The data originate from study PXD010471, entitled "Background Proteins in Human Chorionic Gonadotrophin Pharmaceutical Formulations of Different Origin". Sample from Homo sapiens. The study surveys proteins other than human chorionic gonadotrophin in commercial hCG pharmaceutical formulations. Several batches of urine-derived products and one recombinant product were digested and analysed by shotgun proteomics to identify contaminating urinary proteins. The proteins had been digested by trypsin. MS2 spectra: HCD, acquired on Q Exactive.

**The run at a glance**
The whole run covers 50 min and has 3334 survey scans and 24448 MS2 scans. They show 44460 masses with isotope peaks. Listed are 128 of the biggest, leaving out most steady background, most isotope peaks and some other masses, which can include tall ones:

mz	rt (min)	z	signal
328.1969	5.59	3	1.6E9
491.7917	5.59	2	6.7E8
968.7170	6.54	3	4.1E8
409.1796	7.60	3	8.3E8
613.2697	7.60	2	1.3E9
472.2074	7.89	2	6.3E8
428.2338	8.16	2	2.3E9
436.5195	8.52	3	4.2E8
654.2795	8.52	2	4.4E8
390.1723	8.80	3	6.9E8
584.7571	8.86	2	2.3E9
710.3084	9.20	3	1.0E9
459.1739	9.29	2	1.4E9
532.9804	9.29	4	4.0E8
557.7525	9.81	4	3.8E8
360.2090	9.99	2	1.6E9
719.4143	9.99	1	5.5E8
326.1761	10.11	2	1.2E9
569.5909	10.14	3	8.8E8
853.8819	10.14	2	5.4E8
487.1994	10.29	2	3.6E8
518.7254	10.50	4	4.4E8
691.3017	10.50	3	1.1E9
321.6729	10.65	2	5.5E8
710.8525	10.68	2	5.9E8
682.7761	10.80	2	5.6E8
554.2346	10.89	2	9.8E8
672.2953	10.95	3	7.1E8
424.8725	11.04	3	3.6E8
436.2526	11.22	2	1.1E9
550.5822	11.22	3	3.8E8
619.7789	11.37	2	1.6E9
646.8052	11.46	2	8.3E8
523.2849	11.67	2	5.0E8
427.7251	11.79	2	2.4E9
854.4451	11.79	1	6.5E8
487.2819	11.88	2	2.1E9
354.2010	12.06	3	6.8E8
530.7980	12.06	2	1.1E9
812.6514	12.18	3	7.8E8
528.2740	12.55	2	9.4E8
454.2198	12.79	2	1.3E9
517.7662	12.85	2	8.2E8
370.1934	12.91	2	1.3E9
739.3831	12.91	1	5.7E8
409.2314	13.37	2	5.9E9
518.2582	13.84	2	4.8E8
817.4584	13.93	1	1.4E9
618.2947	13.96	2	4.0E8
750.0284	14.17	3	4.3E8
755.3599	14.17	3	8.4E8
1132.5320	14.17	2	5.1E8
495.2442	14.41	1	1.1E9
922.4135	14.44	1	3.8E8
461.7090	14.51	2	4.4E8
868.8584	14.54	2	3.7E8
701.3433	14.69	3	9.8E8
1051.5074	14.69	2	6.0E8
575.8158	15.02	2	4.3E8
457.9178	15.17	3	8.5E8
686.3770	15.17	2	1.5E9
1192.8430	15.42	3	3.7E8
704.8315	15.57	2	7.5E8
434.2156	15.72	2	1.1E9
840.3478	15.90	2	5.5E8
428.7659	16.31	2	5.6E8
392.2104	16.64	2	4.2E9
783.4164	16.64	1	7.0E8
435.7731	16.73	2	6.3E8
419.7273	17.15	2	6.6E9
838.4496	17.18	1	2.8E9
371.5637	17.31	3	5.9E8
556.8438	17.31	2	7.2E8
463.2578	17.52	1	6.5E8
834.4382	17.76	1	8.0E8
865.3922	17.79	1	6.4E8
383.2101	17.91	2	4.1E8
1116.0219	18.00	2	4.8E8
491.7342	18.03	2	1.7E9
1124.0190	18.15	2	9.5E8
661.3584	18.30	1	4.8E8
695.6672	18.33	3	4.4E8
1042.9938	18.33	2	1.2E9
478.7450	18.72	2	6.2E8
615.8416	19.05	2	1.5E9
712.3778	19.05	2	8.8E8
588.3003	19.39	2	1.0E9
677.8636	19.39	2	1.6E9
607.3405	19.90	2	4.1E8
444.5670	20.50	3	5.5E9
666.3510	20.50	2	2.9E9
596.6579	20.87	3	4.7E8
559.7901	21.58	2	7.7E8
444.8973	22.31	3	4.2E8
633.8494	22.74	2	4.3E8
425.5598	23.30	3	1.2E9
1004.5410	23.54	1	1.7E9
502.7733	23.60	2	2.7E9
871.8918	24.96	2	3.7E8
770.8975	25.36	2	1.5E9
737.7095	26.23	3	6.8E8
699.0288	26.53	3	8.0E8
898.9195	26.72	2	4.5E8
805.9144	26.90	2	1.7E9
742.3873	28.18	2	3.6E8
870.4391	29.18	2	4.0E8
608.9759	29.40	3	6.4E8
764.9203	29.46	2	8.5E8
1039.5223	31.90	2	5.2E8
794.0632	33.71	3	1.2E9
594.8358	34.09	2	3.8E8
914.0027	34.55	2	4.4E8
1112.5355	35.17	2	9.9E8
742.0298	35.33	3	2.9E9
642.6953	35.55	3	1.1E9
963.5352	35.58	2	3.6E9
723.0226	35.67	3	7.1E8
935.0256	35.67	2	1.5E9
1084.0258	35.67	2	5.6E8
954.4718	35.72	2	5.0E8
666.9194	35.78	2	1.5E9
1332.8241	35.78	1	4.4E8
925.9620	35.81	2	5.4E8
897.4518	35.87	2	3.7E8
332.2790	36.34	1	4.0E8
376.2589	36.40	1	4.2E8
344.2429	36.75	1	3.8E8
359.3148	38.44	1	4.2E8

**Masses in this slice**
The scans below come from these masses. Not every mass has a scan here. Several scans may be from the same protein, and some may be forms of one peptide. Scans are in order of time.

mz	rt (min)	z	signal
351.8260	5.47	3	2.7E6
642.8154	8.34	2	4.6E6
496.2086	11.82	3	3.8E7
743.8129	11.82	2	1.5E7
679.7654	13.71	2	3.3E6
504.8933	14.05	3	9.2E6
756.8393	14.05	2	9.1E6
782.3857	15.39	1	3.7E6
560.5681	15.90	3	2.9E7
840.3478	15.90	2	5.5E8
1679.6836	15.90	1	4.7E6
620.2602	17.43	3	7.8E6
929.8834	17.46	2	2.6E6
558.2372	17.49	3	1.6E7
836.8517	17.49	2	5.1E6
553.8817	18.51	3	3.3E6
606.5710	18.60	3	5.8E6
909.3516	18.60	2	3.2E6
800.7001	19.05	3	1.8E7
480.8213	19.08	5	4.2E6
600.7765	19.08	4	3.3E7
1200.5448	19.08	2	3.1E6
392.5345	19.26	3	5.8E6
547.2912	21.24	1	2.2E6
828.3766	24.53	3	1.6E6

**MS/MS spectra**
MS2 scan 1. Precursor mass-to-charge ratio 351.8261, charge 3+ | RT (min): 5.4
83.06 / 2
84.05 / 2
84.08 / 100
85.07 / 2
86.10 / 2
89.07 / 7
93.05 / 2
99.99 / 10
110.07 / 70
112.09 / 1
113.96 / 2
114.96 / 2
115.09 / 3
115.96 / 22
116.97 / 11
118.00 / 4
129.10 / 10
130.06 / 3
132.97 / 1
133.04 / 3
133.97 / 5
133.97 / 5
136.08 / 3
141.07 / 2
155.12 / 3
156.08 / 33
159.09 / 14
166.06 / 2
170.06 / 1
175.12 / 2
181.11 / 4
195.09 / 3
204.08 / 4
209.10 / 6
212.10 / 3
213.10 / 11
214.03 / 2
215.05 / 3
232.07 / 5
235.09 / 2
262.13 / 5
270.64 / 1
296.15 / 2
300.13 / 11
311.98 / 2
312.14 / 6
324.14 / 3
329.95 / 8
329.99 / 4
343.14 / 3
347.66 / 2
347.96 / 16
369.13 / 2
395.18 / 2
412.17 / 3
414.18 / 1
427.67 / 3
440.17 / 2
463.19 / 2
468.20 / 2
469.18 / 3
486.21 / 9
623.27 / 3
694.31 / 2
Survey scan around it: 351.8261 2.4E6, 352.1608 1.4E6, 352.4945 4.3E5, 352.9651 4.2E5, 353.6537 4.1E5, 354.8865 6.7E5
Best hit: KAC[Carbamidomethyl]AHWSGH [99%]
From: Uromodulin (UMOD, P07911)
Interpreted peaks: y1 at 156.08; y2 at 213.10; y3 at 300.13; y4 at 486.21; y5 at 623.27; y5++ at 312.14; y6 at 694.31; y6++ at 347.66; y7++ at 427.67; y8++ at 463.19; y2-H2O at 195.09; y4-H2O at 468.20; b3-NH3 at 343.14; b4-NH3 at 414.18; internal C[Carbamidomethyl]AH at 369.13; internal AHW at 395.18; internal AC[Carbamidomethyl]AH at 440.17; imm(K-NH3) at 84.08; imm(H) at 110.07; imm(C(cam)) at 133.04; imm(W) at 159.09

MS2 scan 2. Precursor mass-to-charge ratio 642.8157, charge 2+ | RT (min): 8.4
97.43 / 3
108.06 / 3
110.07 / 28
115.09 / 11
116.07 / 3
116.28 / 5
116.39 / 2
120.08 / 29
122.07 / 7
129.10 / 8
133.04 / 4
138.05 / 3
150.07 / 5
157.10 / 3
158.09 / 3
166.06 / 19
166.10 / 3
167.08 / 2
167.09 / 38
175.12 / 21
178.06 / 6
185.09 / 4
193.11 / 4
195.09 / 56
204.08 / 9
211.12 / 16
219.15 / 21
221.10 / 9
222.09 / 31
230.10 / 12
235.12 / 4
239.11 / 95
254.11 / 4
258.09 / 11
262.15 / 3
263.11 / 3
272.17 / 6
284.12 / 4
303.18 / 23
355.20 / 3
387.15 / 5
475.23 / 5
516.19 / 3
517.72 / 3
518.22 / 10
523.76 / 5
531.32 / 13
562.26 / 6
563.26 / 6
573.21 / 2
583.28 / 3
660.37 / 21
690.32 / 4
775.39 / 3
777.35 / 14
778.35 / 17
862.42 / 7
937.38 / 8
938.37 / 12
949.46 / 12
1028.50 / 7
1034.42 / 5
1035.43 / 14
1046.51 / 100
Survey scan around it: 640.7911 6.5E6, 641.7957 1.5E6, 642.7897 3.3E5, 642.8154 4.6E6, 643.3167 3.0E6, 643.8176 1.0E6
Best hit: THPSSDEGIVSR [99%]
From: Uromodulin (UMOD, P07911)
Interpreted peaks: y1 at 175.12; y2 at 262.15; y5 at 531.32; y6 at 660.37; y7 at 775.39; y8 at 862.42; y9 at 949.46; y9++ at 475.23; y10 at 1046.51; y10++ at 523.76; b2 at 239.11; y1-NH3 at 158.09; y10-H2O at 1028.50; y11-H2O++ at 583.28; b2-H2O at 221.10; a2 at 211.12; internal PS-CO at 157.10; internal PS-H2O at 167.08; internal PS at 185.09; internal HP at 235.12; internal PSSD at 387.15; internal PSSDE at 516.19; internal PSSDEG at 573.21; imm(H) at 110.07

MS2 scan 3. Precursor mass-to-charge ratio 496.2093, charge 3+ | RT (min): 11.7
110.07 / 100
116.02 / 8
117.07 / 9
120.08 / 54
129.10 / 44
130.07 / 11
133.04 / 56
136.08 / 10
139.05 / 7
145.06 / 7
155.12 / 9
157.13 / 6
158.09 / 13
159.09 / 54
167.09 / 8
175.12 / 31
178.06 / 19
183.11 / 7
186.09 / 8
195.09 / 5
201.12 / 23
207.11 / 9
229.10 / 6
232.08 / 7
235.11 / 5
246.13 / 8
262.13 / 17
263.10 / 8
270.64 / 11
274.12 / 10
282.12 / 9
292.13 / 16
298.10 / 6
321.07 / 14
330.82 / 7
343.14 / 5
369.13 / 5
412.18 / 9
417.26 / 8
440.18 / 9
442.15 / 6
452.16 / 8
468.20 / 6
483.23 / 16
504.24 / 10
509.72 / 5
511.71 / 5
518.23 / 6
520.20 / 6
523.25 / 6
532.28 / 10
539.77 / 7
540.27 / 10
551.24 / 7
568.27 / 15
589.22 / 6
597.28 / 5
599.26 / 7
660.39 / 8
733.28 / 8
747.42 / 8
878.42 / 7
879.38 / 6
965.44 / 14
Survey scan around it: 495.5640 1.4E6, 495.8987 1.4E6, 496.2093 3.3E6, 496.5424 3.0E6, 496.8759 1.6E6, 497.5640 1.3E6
Best hit: KAC[Carbamidomethyl]AHWSGHC[Carbamidomethyl]C[Carbamidomethyl]L [90%]
From: Uromodulin (UMOD, P07911)
Interpreted peaks: y2 at 292.13; y3 at 452.16; y6 at 733.28; b5 at 568.27; b9++ at 518.23; y2-H2O at 274.12; b2-NH3 at 183.11; b3-NH3 at 343.14; b5-NH3 at 551.24; b9-NH3++ at 509.72; a5 at 540.27; internal SGH at 282.12; internal SGHC[Carbamidomethyl] at 442.15; imm(H) at 110.07; imm(C(cam)) at 133.04; imm(W) at 159.09

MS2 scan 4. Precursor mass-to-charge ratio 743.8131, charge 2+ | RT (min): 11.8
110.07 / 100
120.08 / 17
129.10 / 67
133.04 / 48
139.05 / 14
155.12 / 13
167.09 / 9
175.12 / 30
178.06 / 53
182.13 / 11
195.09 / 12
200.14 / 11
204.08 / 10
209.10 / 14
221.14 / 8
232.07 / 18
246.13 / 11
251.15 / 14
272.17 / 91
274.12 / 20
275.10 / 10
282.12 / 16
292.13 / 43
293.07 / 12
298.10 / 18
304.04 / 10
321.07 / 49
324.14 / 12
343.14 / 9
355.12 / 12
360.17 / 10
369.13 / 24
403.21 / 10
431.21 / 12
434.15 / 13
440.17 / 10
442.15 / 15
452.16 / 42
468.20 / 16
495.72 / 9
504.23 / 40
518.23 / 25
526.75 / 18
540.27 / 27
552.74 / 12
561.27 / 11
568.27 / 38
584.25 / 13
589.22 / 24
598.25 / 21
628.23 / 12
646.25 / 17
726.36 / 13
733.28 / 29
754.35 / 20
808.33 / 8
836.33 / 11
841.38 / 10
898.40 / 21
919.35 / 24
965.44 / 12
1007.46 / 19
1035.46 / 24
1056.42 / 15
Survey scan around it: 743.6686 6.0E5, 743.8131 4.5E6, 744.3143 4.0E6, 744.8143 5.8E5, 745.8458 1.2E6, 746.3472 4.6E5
Same neutral mass as scan 3, at another charge and at about the same time. Shared peaks include that scan's b5, b9++, y2, y3 and y6.
Best hit: KAC[Carbamidomethyl]AHWSGHC[Carbamidomethyl]C[Carbamidomethyl]L [99%]
From: Uromodulin (UMOD, P07911)
Interpreted peaks: y2 at 292.13; y3 at 452.16; y4 at 589.22; y5 at 646.25; y6 at 733.28; y7 at 919.35; y8 at 1056.42; b2 at 200.14; b3 at 360.17; b4 at 431.21; b5 at 568.27; b6 at 754.35; b7 at 841.38; b8 at 898.40; b9 at 1035.46; b9++ at 518.23; b10++ at 598.25; y2-H2O at 274.12; y3-H2O at 434.15; b2-H2O at 182.13; b3-NH3 at 343.14; a4 at 403.21; a5 at 540.27; a9 at 1007.46; internal SGH at 282.12; internal GHC[Carbamidomethyl] at 355.12; internal C[Carbamidomethyl]AH at 369.13; internal AC[Carbamidomethyl]AH at 440.17; internal SGHC[Carbamidomethyl] at 442.15; internal HWSG at 468.20; imm(H) at 110.07; imm(C(cam)) at 133.04

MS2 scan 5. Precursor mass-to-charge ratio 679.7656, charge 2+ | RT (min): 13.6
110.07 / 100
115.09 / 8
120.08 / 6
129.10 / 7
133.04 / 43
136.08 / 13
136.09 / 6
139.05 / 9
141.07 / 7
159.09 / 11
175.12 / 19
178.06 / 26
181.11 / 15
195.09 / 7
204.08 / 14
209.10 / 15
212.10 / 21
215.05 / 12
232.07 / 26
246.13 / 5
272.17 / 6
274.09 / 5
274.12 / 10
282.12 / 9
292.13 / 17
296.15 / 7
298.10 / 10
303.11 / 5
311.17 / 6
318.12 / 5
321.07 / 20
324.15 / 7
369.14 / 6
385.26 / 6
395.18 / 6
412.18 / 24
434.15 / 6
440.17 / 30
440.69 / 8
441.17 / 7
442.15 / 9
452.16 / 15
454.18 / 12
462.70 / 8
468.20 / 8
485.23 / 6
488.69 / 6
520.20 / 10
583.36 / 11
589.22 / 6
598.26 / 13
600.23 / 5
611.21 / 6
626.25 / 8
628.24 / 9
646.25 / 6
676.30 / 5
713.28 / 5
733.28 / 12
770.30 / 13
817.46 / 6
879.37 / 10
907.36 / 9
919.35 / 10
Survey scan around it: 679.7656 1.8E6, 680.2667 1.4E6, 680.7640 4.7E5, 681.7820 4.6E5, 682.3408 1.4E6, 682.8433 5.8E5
Relative to scan 3, the neutral mass is about 128.09 Da lighter. Recurring here: that scan's y2, y3 and y6. Shifted by that mass, divided by the ion's charge: that scan's b5 to 440.17 (b4 here), b9++ to 454.18 (b8++ here).
Best hit: AC[Carbamidomethyl]AHWSGHC[Carbamidomethyl]C[Carbamidomethyl]L [99%]
From: Uromodulin (UMOD, P07911)
Interpreted peaks: y2 at 292.13; y3 at 452.16; y4 at 589.22; y5 at 646.25; y6 at 733.28; y7 at 919.35; b2 at 232.07; b3 at 303.11; b4 at 440.17; b5 at 626.25; b6 at 713.28; b7 at 770.30; b8 at 907.36; b8++ at 454.18; y2-H2O at 274.12; y3-H2O at 434.15; a2 at 204.08; a4 at 412.18; a5 at 598.26; a8 at 879.37; internal SGH at 282.12; internal AHW at 395.18; internal SGHC[Carbamidomethyl] at 442.15; internal HWSG at 468.20; imm(H) at 110.07; imm(C(cam)) at 133.04; imm(W) at 159.09

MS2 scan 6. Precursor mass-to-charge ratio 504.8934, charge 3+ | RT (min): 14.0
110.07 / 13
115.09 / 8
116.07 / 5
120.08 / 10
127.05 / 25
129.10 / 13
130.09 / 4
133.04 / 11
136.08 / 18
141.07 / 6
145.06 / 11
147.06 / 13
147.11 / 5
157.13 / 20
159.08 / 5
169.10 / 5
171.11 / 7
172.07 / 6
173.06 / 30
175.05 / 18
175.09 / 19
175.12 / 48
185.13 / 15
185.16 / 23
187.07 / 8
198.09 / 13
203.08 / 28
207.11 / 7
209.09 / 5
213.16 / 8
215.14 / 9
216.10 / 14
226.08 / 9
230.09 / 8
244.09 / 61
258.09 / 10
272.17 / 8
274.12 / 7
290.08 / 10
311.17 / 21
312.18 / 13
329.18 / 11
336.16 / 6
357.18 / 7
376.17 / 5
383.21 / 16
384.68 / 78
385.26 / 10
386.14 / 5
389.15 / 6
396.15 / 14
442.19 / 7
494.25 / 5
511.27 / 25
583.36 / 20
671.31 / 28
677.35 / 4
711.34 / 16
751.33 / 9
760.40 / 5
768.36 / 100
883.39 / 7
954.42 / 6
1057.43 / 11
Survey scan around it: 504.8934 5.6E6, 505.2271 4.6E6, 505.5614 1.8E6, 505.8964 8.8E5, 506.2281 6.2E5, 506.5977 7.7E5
Best hit: DALVC[Carbamidomethyl]ADPC[Carbamidomethyl]QAHR [99%]
From: Uromodulin (UMOD, P07911)
Interpreted peaks: y1 at 175.12; y2 at 312.18; y3 at 383.21; y4 at 511.27; y5 at 671.31; y5++ at 336.16; y6 at 768.36; y6++ at 384.68; y7 at 883.39; y7++ at 442.19; y8 at 954.42; b2 at 187.07; y4-NH3 at 494.25; y6-NH3 at 751.33; y6-NH3++ at 376.17; a2 at 159.08; imm(H) at 110.07; imm(C(cam)) at 133.04

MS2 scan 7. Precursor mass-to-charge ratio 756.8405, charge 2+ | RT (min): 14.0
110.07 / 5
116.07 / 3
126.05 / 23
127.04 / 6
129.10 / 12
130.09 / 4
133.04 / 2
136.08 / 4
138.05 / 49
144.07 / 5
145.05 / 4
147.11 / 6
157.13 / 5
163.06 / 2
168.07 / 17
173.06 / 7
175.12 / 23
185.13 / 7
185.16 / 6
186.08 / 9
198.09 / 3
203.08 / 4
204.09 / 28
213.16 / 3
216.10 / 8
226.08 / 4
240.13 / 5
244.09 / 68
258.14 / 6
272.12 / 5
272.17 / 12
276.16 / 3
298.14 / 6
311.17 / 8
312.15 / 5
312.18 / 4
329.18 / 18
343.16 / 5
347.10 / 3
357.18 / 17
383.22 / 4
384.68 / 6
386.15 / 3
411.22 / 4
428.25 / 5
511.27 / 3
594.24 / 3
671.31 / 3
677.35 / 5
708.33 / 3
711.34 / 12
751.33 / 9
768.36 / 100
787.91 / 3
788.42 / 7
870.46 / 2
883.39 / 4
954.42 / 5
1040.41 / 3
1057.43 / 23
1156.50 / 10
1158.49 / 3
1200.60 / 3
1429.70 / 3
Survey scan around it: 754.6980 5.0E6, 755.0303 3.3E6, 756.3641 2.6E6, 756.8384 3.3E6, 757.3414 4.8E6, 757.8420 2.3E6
The same neutral mass as scan 6, in a different charge state and at about the same time. Shared peaks include that scan's y2, y3, y4, y5, y6, y6++, y7 and y8.
Best hit: DALVC[Carbamidomethyl]ADPC[Carbamidomethyl]QAHR [99%]
From: Uromodulin (UMOD, P07911)
Interpreted peaks: y1 at 175.12; y2 at 312.18; y3 at 383.22; y4 at 511.27; y5 at 671.31; y6 at 768.36; y6++ at 384.68; y7 at 883.39; y8 at 954.42; y6-NH3 at 751.33; internal C[Carbamidomethyl]AD at 347.10; internal PC[Carbamidomethyl]Q at 386.15; internal PC[Carbamidomethyl]QAH at 594.24; imm(H) at 110.07; imm(C(cam)) at 133.04

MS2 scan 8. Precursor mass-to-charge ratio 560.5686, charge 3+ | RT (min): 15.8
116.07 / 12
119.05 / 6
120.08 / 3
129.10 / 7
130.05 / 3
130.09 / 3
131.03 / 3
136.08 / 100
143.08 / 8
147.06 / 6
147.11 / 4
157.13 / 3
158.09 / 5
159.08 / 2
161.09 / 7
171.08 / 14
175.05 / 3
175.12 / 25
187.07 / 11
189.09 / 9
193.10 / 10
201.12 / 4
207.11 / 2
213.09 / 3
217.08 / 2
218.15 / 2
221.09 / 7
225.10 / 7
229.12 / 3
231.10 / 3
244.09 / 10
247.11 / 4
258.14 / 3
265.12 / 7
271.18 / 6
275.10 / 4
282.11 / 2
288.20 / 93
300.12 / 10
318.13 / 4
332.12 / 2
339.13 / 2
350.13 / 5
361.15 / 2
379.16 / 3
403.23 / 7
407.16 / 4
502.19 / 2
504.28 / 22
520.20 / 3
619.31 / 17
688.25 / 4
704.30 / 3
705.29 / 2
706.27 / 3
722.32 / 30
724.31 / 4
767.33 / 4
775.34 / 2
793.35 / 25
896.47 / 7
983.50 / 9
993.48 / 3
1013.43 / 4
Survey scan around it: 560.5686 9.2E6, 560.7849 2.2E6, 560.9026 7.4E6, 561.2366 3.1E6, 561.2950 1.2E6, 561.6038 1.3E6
Best hit: STEYGEGYACDTDLR [99%]
From: Uromodulin (UMOD, P07911)
Interpreted peaks: y1 at 175.12; y2 at 288.20; y3 at 403.23; y4 at 504.28; y5 at 619.31; y6 at 722.32; y7 at 793.35; y9 at 1013.43; b2 at 189.09; b3 at 318.13; y1-NH3 at 158.09; y2-NH3 at 271.18; y6-H2O at 704.30; y7-H2O at 775.34; b2-H2O at 171.08; b3-H2O at 300.12; b5-H2O at 520.20; b7-H2O at 706.27; a2 at 161.09; internal AC-CO at 147.06; internal GE-CO at 159.08; internal AC at 175.05; internal GE at 187.07; internal YG-CO at 193.10; internal DL-CO at 201.12; internal TE-H2O at 213.09; internal DT at 217.08; internal YG at 221.09; internal DL at 229.12; internal TE at 231.10; internal GEG at 244.09; internal EYG at 350.13; internal YGEG at 407.16; imm(Y) at 136.08

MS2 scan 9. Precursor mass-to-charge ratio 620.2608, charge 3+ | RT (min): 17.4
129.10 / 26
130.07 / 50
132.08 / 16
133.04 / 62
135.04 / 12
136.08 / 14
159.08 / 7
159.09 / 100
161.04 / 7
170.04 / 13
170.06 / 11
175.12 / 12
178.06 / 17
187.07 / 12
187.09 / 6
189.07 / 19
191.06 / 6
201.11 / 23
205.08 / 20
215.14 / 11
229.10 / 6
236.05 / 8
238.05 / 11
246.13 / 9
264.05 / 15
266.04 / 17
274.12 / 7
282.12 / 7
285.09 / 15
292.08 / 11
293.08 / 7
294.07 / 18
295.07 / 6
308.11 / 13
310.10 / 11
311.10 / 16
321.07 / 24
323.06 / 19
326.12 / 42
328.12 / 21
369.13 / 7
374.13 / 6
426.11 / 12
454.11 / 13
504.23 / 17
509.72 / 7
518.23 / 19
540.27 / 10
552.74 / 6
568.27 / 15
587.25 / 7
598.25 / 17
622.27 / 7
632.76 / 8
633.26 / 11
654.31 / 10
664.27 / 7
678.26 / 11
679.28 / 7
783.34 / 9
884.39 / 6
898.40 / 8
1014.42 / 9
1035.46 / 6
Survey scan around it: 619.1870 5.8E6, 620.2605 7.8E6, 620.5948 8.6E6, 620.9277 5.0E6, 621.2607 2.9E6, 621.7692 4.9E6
Against scan 4, the neutral mass is about 372.15 Da heavier. Recurring here: scan 4's b5, b8, b9, b9++ and b10++. Shifted by that mass: scan 4's y2 to 664.27 (y5 here).
Best hit: KAC[Carbamidomethyl]AHWSGHC[Carbamidomethyl]C[Carbamidomethyl]LWDA [85%]
From: Uromodulin (UMOD, P07911)
Interpreted peaks: y2 at 205.08; y5 at 664.27; b5 at 568.27; b8 at 898.40; b9 at 1035.46; b9++ at 518.23; b10++ at 598.25; b11++ at 678.26; y2-H2O at 187.07; b9-NH3++ at 509.72; a5 at 540.27; internal SGH at 282.12; internal C[Carbamidomethyl]AH at 369.13; imm(C(cam)) at 133.04; imm(W) at 159.09

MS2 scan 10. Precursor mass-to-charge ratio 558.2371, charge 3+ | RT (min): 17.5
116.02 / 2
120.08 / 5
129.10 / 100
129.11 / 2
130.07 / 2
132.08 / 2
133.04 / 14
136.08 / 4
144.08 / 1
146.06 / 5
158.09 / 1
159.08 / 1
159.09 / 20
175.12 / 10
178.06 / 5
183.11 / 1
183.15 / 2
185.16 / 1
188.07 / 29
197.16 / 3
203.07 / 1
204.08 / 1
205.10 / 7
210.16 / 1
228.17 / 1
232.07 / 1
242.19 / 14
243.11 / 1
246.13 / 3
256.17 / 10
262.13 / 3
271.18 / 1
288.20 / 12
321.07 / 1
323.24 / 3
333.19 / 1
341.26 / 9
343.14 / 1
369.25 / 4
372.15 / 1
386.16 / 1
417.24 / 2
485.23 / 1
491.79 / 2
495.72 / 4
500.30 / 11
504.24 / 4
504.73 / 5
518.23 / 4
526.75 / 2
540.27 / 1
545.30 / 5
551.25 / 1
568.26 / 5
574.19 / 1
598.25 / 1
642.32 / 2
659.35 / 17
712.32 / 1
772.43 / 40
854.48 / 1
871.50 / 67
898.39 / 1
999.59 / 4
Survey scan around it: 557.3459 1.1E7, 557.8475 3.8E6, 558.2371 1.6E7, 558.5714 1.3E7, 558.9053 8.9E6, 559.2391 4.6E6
Compared with scan 9, the neutral mass is about 186.07 Da lighter. The peaks in common include scan 9's b5, b8, b9++ and b10++.
Best hit: KAC[Carbamidomethyl]AHWSGHC[Carbamidomethyl]C[Carbamidomethyl]LW [90%]
From: Uromodulin (UMOD, P07911)
Interpreted peaks: y1 at 205.10; b5 at 568.26; b8 at 898.39; b9++ at 518.23; b10++ at 598.25; b2-NH3 at 183.11; b3-NH3 at 343.14; a5 at 540.27; imm(C(cam)) at 133.04; imm(W) at 159.09

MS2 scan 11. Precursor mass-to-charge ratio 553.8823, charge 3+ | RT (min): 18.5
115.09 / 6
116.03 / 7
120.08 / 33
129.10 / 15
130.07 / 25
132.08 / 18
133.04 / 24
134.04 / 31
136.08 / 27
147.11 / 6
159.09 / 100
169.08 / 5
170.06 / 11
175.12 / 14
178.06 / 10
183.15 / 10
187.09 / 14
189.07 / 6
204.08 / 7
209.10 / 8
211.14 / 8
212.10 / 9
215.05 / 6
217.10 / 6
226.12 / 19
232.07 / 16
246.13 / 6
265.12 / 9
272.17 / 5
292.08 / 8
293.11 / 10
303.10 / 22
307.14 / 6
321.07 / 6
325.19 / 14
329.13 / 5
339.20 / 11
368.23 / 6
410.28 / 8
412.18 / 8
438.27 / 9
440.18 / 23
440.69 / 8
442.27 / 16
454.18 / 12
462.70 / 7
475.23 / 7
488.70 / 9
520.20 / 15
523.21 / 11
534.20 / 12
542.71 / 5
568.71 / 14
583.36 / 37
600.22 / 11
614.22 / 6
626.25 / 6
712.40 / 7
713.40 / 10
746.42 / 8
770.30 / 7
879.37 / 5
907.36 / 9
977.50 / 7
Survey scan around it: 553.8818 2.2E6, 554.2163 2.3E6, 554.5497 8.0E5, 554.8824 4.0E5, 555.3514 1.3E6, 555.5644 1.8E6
Against scan 5, the neutral mass is about 301.11 Da heavier. The peaks in common include that scan's b2, b5, b7, b8 and b8++.
Best hit: AC[Carbamidomethyl]AHWSGHC[Carbamidomethyl]C[Carbamidomethyl]LWD [99%]
From: Uromodulin (UMOD, P07911)
Interpreted peaks: y1 at 134.04; b2 at 232.07; b5 at 626.25; b7 at 770.30; b8 at 907.36; b8++ at 454.18; b9++ at 534.20; b10++ at 614.22; y1-H2O at 116.03; a2 at 204.08; a8 at 879.37; imm(C(cam)) at 133.04; imm(W) at 159.09

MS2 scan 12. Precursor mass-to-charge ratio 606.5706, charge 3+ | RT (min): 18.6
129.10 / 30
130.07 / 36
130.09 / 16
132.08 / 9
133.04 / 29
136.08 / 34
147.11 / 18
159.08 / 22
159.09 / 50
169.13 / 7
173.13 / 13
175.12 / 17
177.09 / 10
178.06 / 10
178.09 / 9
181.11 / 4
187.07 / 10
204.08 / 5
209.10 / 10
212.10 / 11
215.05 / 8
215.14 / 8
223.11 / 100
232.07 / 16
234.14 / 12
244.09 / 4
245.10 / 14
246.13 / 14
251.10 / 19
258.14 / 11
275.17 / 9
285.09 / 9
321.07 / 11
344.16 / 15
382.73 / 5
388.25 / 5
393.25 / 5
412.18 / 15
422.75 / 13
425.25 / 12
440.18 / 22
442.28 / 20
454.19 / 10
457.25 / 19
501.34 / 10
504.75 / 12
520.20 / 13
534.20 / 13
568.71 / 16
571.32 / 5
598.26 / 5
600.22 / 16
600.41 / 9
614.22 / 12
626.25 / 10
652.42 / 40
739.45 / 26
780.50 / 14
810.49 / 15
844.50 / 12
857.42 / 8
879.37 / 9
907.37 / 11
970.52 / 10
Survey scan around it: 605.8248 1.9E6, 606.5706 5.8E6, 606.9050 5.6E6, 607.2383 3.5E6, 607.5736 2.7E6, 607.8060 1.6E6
Against scan 11, this peptide measures about 158.06 Da heavier. The peaks in common include that scan's b2, b5, b8, b8++, b9++ and b10++.
Best hit: AC[Carbamidomethyl]AHWSGHC[Carbamidomethyl]C[Carbamidomethyl]LWDAS [99%]
From: Uromodulin (UMOD, P07911)
Interpreted peaks: y2 at 177.09; b2 at 232.07; b4 at 440.18; b5 at 626.25; b8 at 907.37; b8++ at 454.19; b9++ at 534.20; b10++ at 614.22; y2-H2O at 159.08; a2 at 204.08; a4 at 412.18; a5 at 598.26; a8 at 879.37; imm(C(cam)) at 133.04; imm(W) at 159.09

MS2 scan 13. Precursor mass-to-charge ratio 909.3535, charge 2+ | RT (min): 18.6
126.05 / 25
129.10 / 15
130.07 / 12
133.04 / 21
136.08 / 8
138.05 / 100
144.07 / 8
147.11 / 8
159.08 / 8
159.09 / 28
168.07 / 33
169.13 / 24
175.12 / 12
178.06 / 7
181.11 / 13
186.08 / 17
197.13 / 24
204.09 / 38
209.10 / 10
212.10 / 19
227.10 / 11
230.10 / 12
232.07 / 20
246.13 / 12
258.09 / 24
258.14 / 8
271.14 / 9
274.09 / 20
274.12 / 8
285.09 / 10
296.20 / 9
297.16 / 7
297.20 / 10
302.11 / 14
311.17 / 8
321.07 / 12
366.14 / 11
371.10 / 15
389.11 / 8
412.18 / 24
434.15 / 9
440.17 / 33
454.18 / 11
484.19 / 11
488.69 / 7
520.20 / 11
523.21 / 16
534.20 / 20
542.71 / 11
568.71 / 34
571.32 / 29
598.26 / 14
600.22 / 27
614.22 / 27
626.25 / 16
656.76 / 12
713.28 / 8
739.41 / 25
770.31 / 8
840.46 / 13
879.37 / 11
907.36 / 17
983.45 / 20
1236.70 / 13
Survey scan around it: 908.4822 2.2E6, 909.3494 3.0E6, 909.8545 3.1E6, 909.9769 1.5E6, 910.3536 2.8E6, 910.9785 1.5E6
The same neutral mass as scan 12, in a different charge state and at about the same time. The peaks in common include that scan's b2, b4, b5, b8, b8++, b9++ and b10++.
Best hit: AC[Carbamidomethyl]AHWSGHC[Carbamidomethyl]C[Carbamidomethyl]LWDAS [99%]
From: Uromodulin (UMOD, P07911)
Interpreted peaks: b2 at 232.07; b4 at 440.17; b5 at 626.25; b6 at 713.28; b7 at 770.31; b8 at 907.36; b8++ at 454.18; b9++ at 534.20; b10++ at 614.22; y2-H2O at 159.08; a4 at 412.18; a5 at 598.26; a8 at 879.37; imm(C(cam)) at 133.04; imm(W) at 159.09

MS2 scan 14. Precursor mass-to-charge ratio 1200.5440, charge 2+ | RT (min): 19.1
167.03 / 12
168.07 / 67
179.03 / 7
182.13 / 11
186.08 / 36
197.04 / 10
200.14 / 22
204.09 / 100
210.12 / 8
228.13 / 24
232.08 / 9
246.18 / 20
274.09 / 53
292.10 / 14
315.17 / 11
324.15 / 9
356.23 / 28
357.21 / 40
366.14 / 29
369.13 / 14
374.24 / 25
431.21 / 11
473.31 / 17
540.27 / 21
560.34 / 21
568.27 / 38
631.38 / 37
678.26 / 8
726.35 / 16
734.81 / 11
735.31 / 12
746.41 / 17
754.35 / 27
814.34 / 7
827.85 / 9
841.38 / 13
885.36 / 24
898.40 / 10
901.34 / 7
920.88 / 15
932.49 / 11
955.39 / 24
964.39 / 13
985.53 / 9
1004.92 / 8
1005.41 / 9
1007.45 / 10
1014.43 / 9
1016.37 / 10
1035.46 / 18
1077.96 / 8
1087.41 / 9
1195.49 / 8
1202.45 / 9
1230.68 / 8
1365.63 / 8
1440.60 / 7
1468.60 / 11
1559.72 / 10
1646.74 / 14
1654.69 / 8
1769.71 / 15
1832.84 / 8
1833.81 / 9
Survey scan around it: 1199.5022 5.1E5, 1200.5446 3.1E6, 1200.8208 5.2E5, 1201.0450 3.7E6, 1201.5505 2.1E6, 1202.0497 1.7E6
Relative to scan 9, the neutral mass is about 541.31 Da heavier. Recurring here: that scan's b5, b8, b9 and b11++. Shifted by that mass: scan 9's y2 to 746.41 (y7 here).
Best hit: KAC[Carbamidomethyl]AHWSGHC[Carbamidomethyl]C[Carbamidomethyl]LWDASVQVK [99%]
From: Uromodulin (UMOD, P07911)
Interpreted peaks: y2 at 246.18; y3 at 374.24; y4 at 473.31; y5 at 560.34; y6 at 631.38; y7 at 746.41; y8 at 932.49; y11 at 1365.63; y13 at 1559.72; y14 at 1646.74; y15 at 1832.84; b2 at 200.14; b4 at 431.21; b5 at 568.27; b6 at 754.35; b7 at 841.38; b8 at 898.40; b9 at 1035.46; b10 at 1195.49; b11++ at 678.26; b12 at 1468.60; b12++ at 734.81; b13 at 1654.69; b13++ at 827.85; b14 at 1769.71; b14++ at 885.36; b15++ at 920.88; b16++ at 964.39; b18++ at 1077.96; y3-H2O at 356.23; y3-NH3 at 357.21; b2-H2O at 182.13; b16-H2O++ at 955.39; b17-H2O++ at 1004.92; b17-NH3++ at 1005.41; a5 at 540.27; a6 at 726.35; internal VQ at 228.13; internal AC[Carbamidomethyl] at 232.08; internal SVQ at 315.17; internal HW at 324.15; internal C[Carbamidomethyl]AH at 369.13; b12++ 13C at 735.31

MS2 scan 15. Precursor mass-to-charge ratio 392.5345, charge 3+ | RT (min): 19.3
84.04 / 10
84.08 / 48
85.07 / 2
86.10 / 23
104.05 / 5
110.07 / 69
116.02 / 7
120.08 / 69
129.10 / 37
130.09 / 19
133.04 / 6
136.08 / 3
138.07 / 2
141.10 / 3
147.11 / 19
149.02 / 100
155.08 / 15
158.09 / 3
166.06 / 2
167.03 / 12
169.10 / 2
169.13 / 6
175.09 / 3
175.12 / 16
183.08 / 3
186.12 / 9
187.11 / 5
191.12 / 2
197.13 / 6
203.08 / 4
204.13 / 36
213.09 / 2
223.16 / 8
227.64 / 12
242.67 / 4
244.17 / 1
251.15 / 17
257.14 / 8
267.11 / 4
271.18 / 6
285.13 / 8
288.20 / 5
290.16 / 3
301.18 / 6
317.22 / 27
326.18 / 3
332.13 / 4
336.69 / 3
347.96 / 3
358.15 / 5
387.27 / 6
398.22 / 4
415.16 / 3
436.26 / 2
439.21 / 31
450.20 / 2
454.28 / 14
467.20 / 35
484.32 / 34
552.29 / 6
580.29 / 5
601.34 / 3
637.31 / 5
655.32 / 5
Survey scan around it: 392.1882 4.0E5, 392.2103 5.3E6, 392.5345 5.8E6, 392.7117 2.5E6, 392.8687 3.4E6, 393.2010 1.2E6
Best hit: MAETC[Carbamidomethyl]VPVLR [90%]
From: Uromodulin (UMOD, P07911)
Interpreted peaks: y1 at 175.12; y2 at 288.20; y3 at 387.27; y4 at 484.32; y4++ at 242.67; b2 at 203.08; b3 at 332.13; y1-NH3 at 158.09; y2-NH3 at 271.18; b4-H2O at 415.16; a2 at 175.09; imm(E-H2O) at 84.04; imm(L/I) at 86.10; imm(M) at 104.05; imm(C(cam)) at 133.04

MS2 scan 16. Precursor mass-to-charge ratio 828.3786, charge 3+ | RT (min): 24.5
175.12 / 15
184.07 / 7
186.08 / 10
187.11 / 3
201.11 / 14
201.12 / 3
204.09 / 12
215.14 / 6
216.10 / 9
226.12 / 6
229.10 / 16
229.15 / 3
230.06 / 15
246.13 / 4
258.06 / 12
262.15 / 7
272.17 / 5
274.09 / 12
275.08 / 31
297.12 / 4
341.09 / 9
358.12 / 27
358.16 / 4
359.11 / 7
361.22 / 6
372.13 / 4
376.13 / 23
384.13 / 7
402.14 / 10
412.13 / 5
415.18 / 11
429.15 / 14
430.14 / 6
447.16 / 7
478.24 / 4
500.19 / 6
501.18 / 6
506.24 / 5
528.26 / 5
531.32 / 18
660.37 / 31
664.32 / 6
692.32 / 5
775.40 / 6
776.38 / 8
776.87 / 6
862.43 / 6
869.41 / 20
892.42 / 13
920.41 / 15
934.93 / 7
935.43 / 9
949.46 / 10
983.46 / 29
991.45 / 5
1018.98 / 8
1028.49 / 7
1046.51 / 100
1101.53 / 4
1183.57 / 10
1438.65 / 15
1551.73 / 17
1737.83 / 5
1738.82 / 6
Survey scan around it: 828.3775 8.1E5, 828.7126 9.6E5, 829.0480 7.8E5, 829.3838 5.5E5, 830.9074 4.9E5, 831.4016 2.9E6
Against scan 2, the neutral mass is about 1198.50 Da heavier. The peaks in common include that scan's y1, y2, y5, y6, y7, y8, y9 and y10.
Best hit: C[Carbamidomethyl]NTAAPMWLN[Ammonia-loss]GTHPSSDEGIVSR [70%]
From: Uromodulin (UMOD, P07911), if the peptide is right
Interpreted peaks: y1 at 175.12; y2 at 262.15; y3 at 361.22; y5 at 531.32; y6 at 660.37; y7 at 775.40; y8 at 862.43; y9 at 949.46; y10 at 1046.51; y11 at 1183.57; y14 at 1438.65; y15 at 1551.73; y16 at 1737.83; y16++ at 869.41; y17++ at 934.93; y18++ at 983.46; y19++ at 1018.98; b2 at 275.08; b3 at 376.13; b4 at 447.16; y10-H2O at 1028.49; b2-NH3 at 258.06; b3-H2O at 358.12; b3-NH3 at 359.11; b4-H2O at 429.15; b4-NH3 at 430.14; b5-H2O at 500.19; b5-NH3 at 501.18; internal VS at 187.11; internal PM-CO at 201.11; internal NT at 216.10; internal PM at 229.10; internal PMW at 415.18; internal PMWL at 528.26; y17++ 13C at 935.43; y16 13C at 1738.82

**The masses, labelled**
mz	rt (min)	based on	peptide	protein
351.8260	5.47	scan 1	KAC[Carbamidomethyl]AHWSGH	UMOD
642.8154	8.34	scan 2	THPSSDEGIVSR	UMOD
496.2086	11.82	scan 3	KAC[Carbamidomethyl]AHWSGHC[Carbamidomethyl]C[Carbamidomethyl]L	UMOD
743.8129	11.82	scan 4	KAC[Carbamidomethyl]AHWSGHC[Carbamidomethyl]C[Carbamidomethyl]L	UMOD
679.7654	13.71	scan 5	AC[Carbamidomethyl]AHWSGHC[Carbamidomethyl]C[Carbamidomethyl]L	UMOD
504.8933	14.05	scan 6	DALVC[Carbamidomethyl]ADPC[Carbamidomethyl]QAHR	UMOD
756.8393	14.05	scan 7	DALVC[Carbamidomethyl]ADPC[Carbamidomethyl]QAHR	UMOD
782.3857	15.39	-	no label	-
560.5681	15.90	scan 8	STEYGEGYACDTDLR	UMOD
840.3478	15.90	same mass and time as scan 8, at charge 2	STEYGEGYACDTDLR	UMOD
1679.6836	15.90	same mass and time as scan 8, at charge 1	STEYGEGYACDTDLR	UMOD
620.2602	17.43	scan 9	KAC[Carbamidomethyl]AHWSGHC[Carbamidomethyl]C[Carbamidomethyl]LWDA	UMOD
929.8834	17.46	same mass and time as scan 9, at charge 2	KAC[Carbamidomethyl]AHWSGHC[Carbamidomethyl]C[Carbamidomethyl]LWDA	UMOD
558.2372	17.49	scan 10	KAC[Carbamidomethyl]AHWSGHC[Carbamidomethyl]C[Carbamidomethyl]LW	UMOD
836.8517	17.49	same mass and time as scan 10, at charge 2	KAC[Carbamidomethyl]AHWSGHC[Carbamidomethyl]C[Carbamidomethyl]LW	UMOD
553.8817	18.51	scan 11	AC[Carbamidomethyl]AHWSGHC[Carbamidomethyl]C[Carbamidomethyl]LWD	UMOD
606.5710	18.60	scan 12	AC[Carbamidomethyl]AHWSGHC[Carbamidomethyl]C[Carbamidomethyl]LWDAS	UMOD
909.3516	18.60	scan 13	AC[Carbamidomethyl]AHWSGHC[Carbamidomethyl]C[Carbamidomethyl]LWDAS	UMOD
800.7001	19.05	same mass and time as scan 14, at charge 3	KAC[Carbamidomethyl]AHWSGHC[Carbamidomethyl]C[Carbamidomethyl]LWDASVQVK	UMOD
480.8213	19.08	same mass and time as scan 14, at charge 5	KAC[Carbamidomethyl]AHWSGHC[Carbamidomethyl]C[Carbamidomethyl]LWDASVQVK	UMOD
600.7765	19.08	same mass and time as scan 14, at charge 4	KAC[Carbamidomethyl]AHWSGHC[Carbamidomethyl]C[Carbamidomethyl]LWDASVQVK	UMOD
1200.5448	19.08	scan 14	KAC[Carbamidomethyl]AHWSGHC[Carbamidomethyl]C[Carbamidomethyl]LWDASVQVK	UMOD
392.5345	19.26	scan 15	MAETC[Carbamidomethyl]VPVLR	UMOD
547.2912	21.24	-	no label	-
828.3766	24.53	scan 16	C[Carbamidomethyl]NTAAPMWLN[Ammonia-loss]GTHPSSDEGIVSR (uncertain)	UMOD, if the peptide is right

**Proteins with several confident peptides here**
- Scans 1, 2, 3, 4, 5, 6, 7, 8, 9, 10, 11, 12, 13, 14 and 15: 12 peptides of Uromodulin (UMOD, P07911). These scans cover residues 166-178, 186-200, 213-222 and 234-265 of its 640 residues. Scan 16 may belong here too.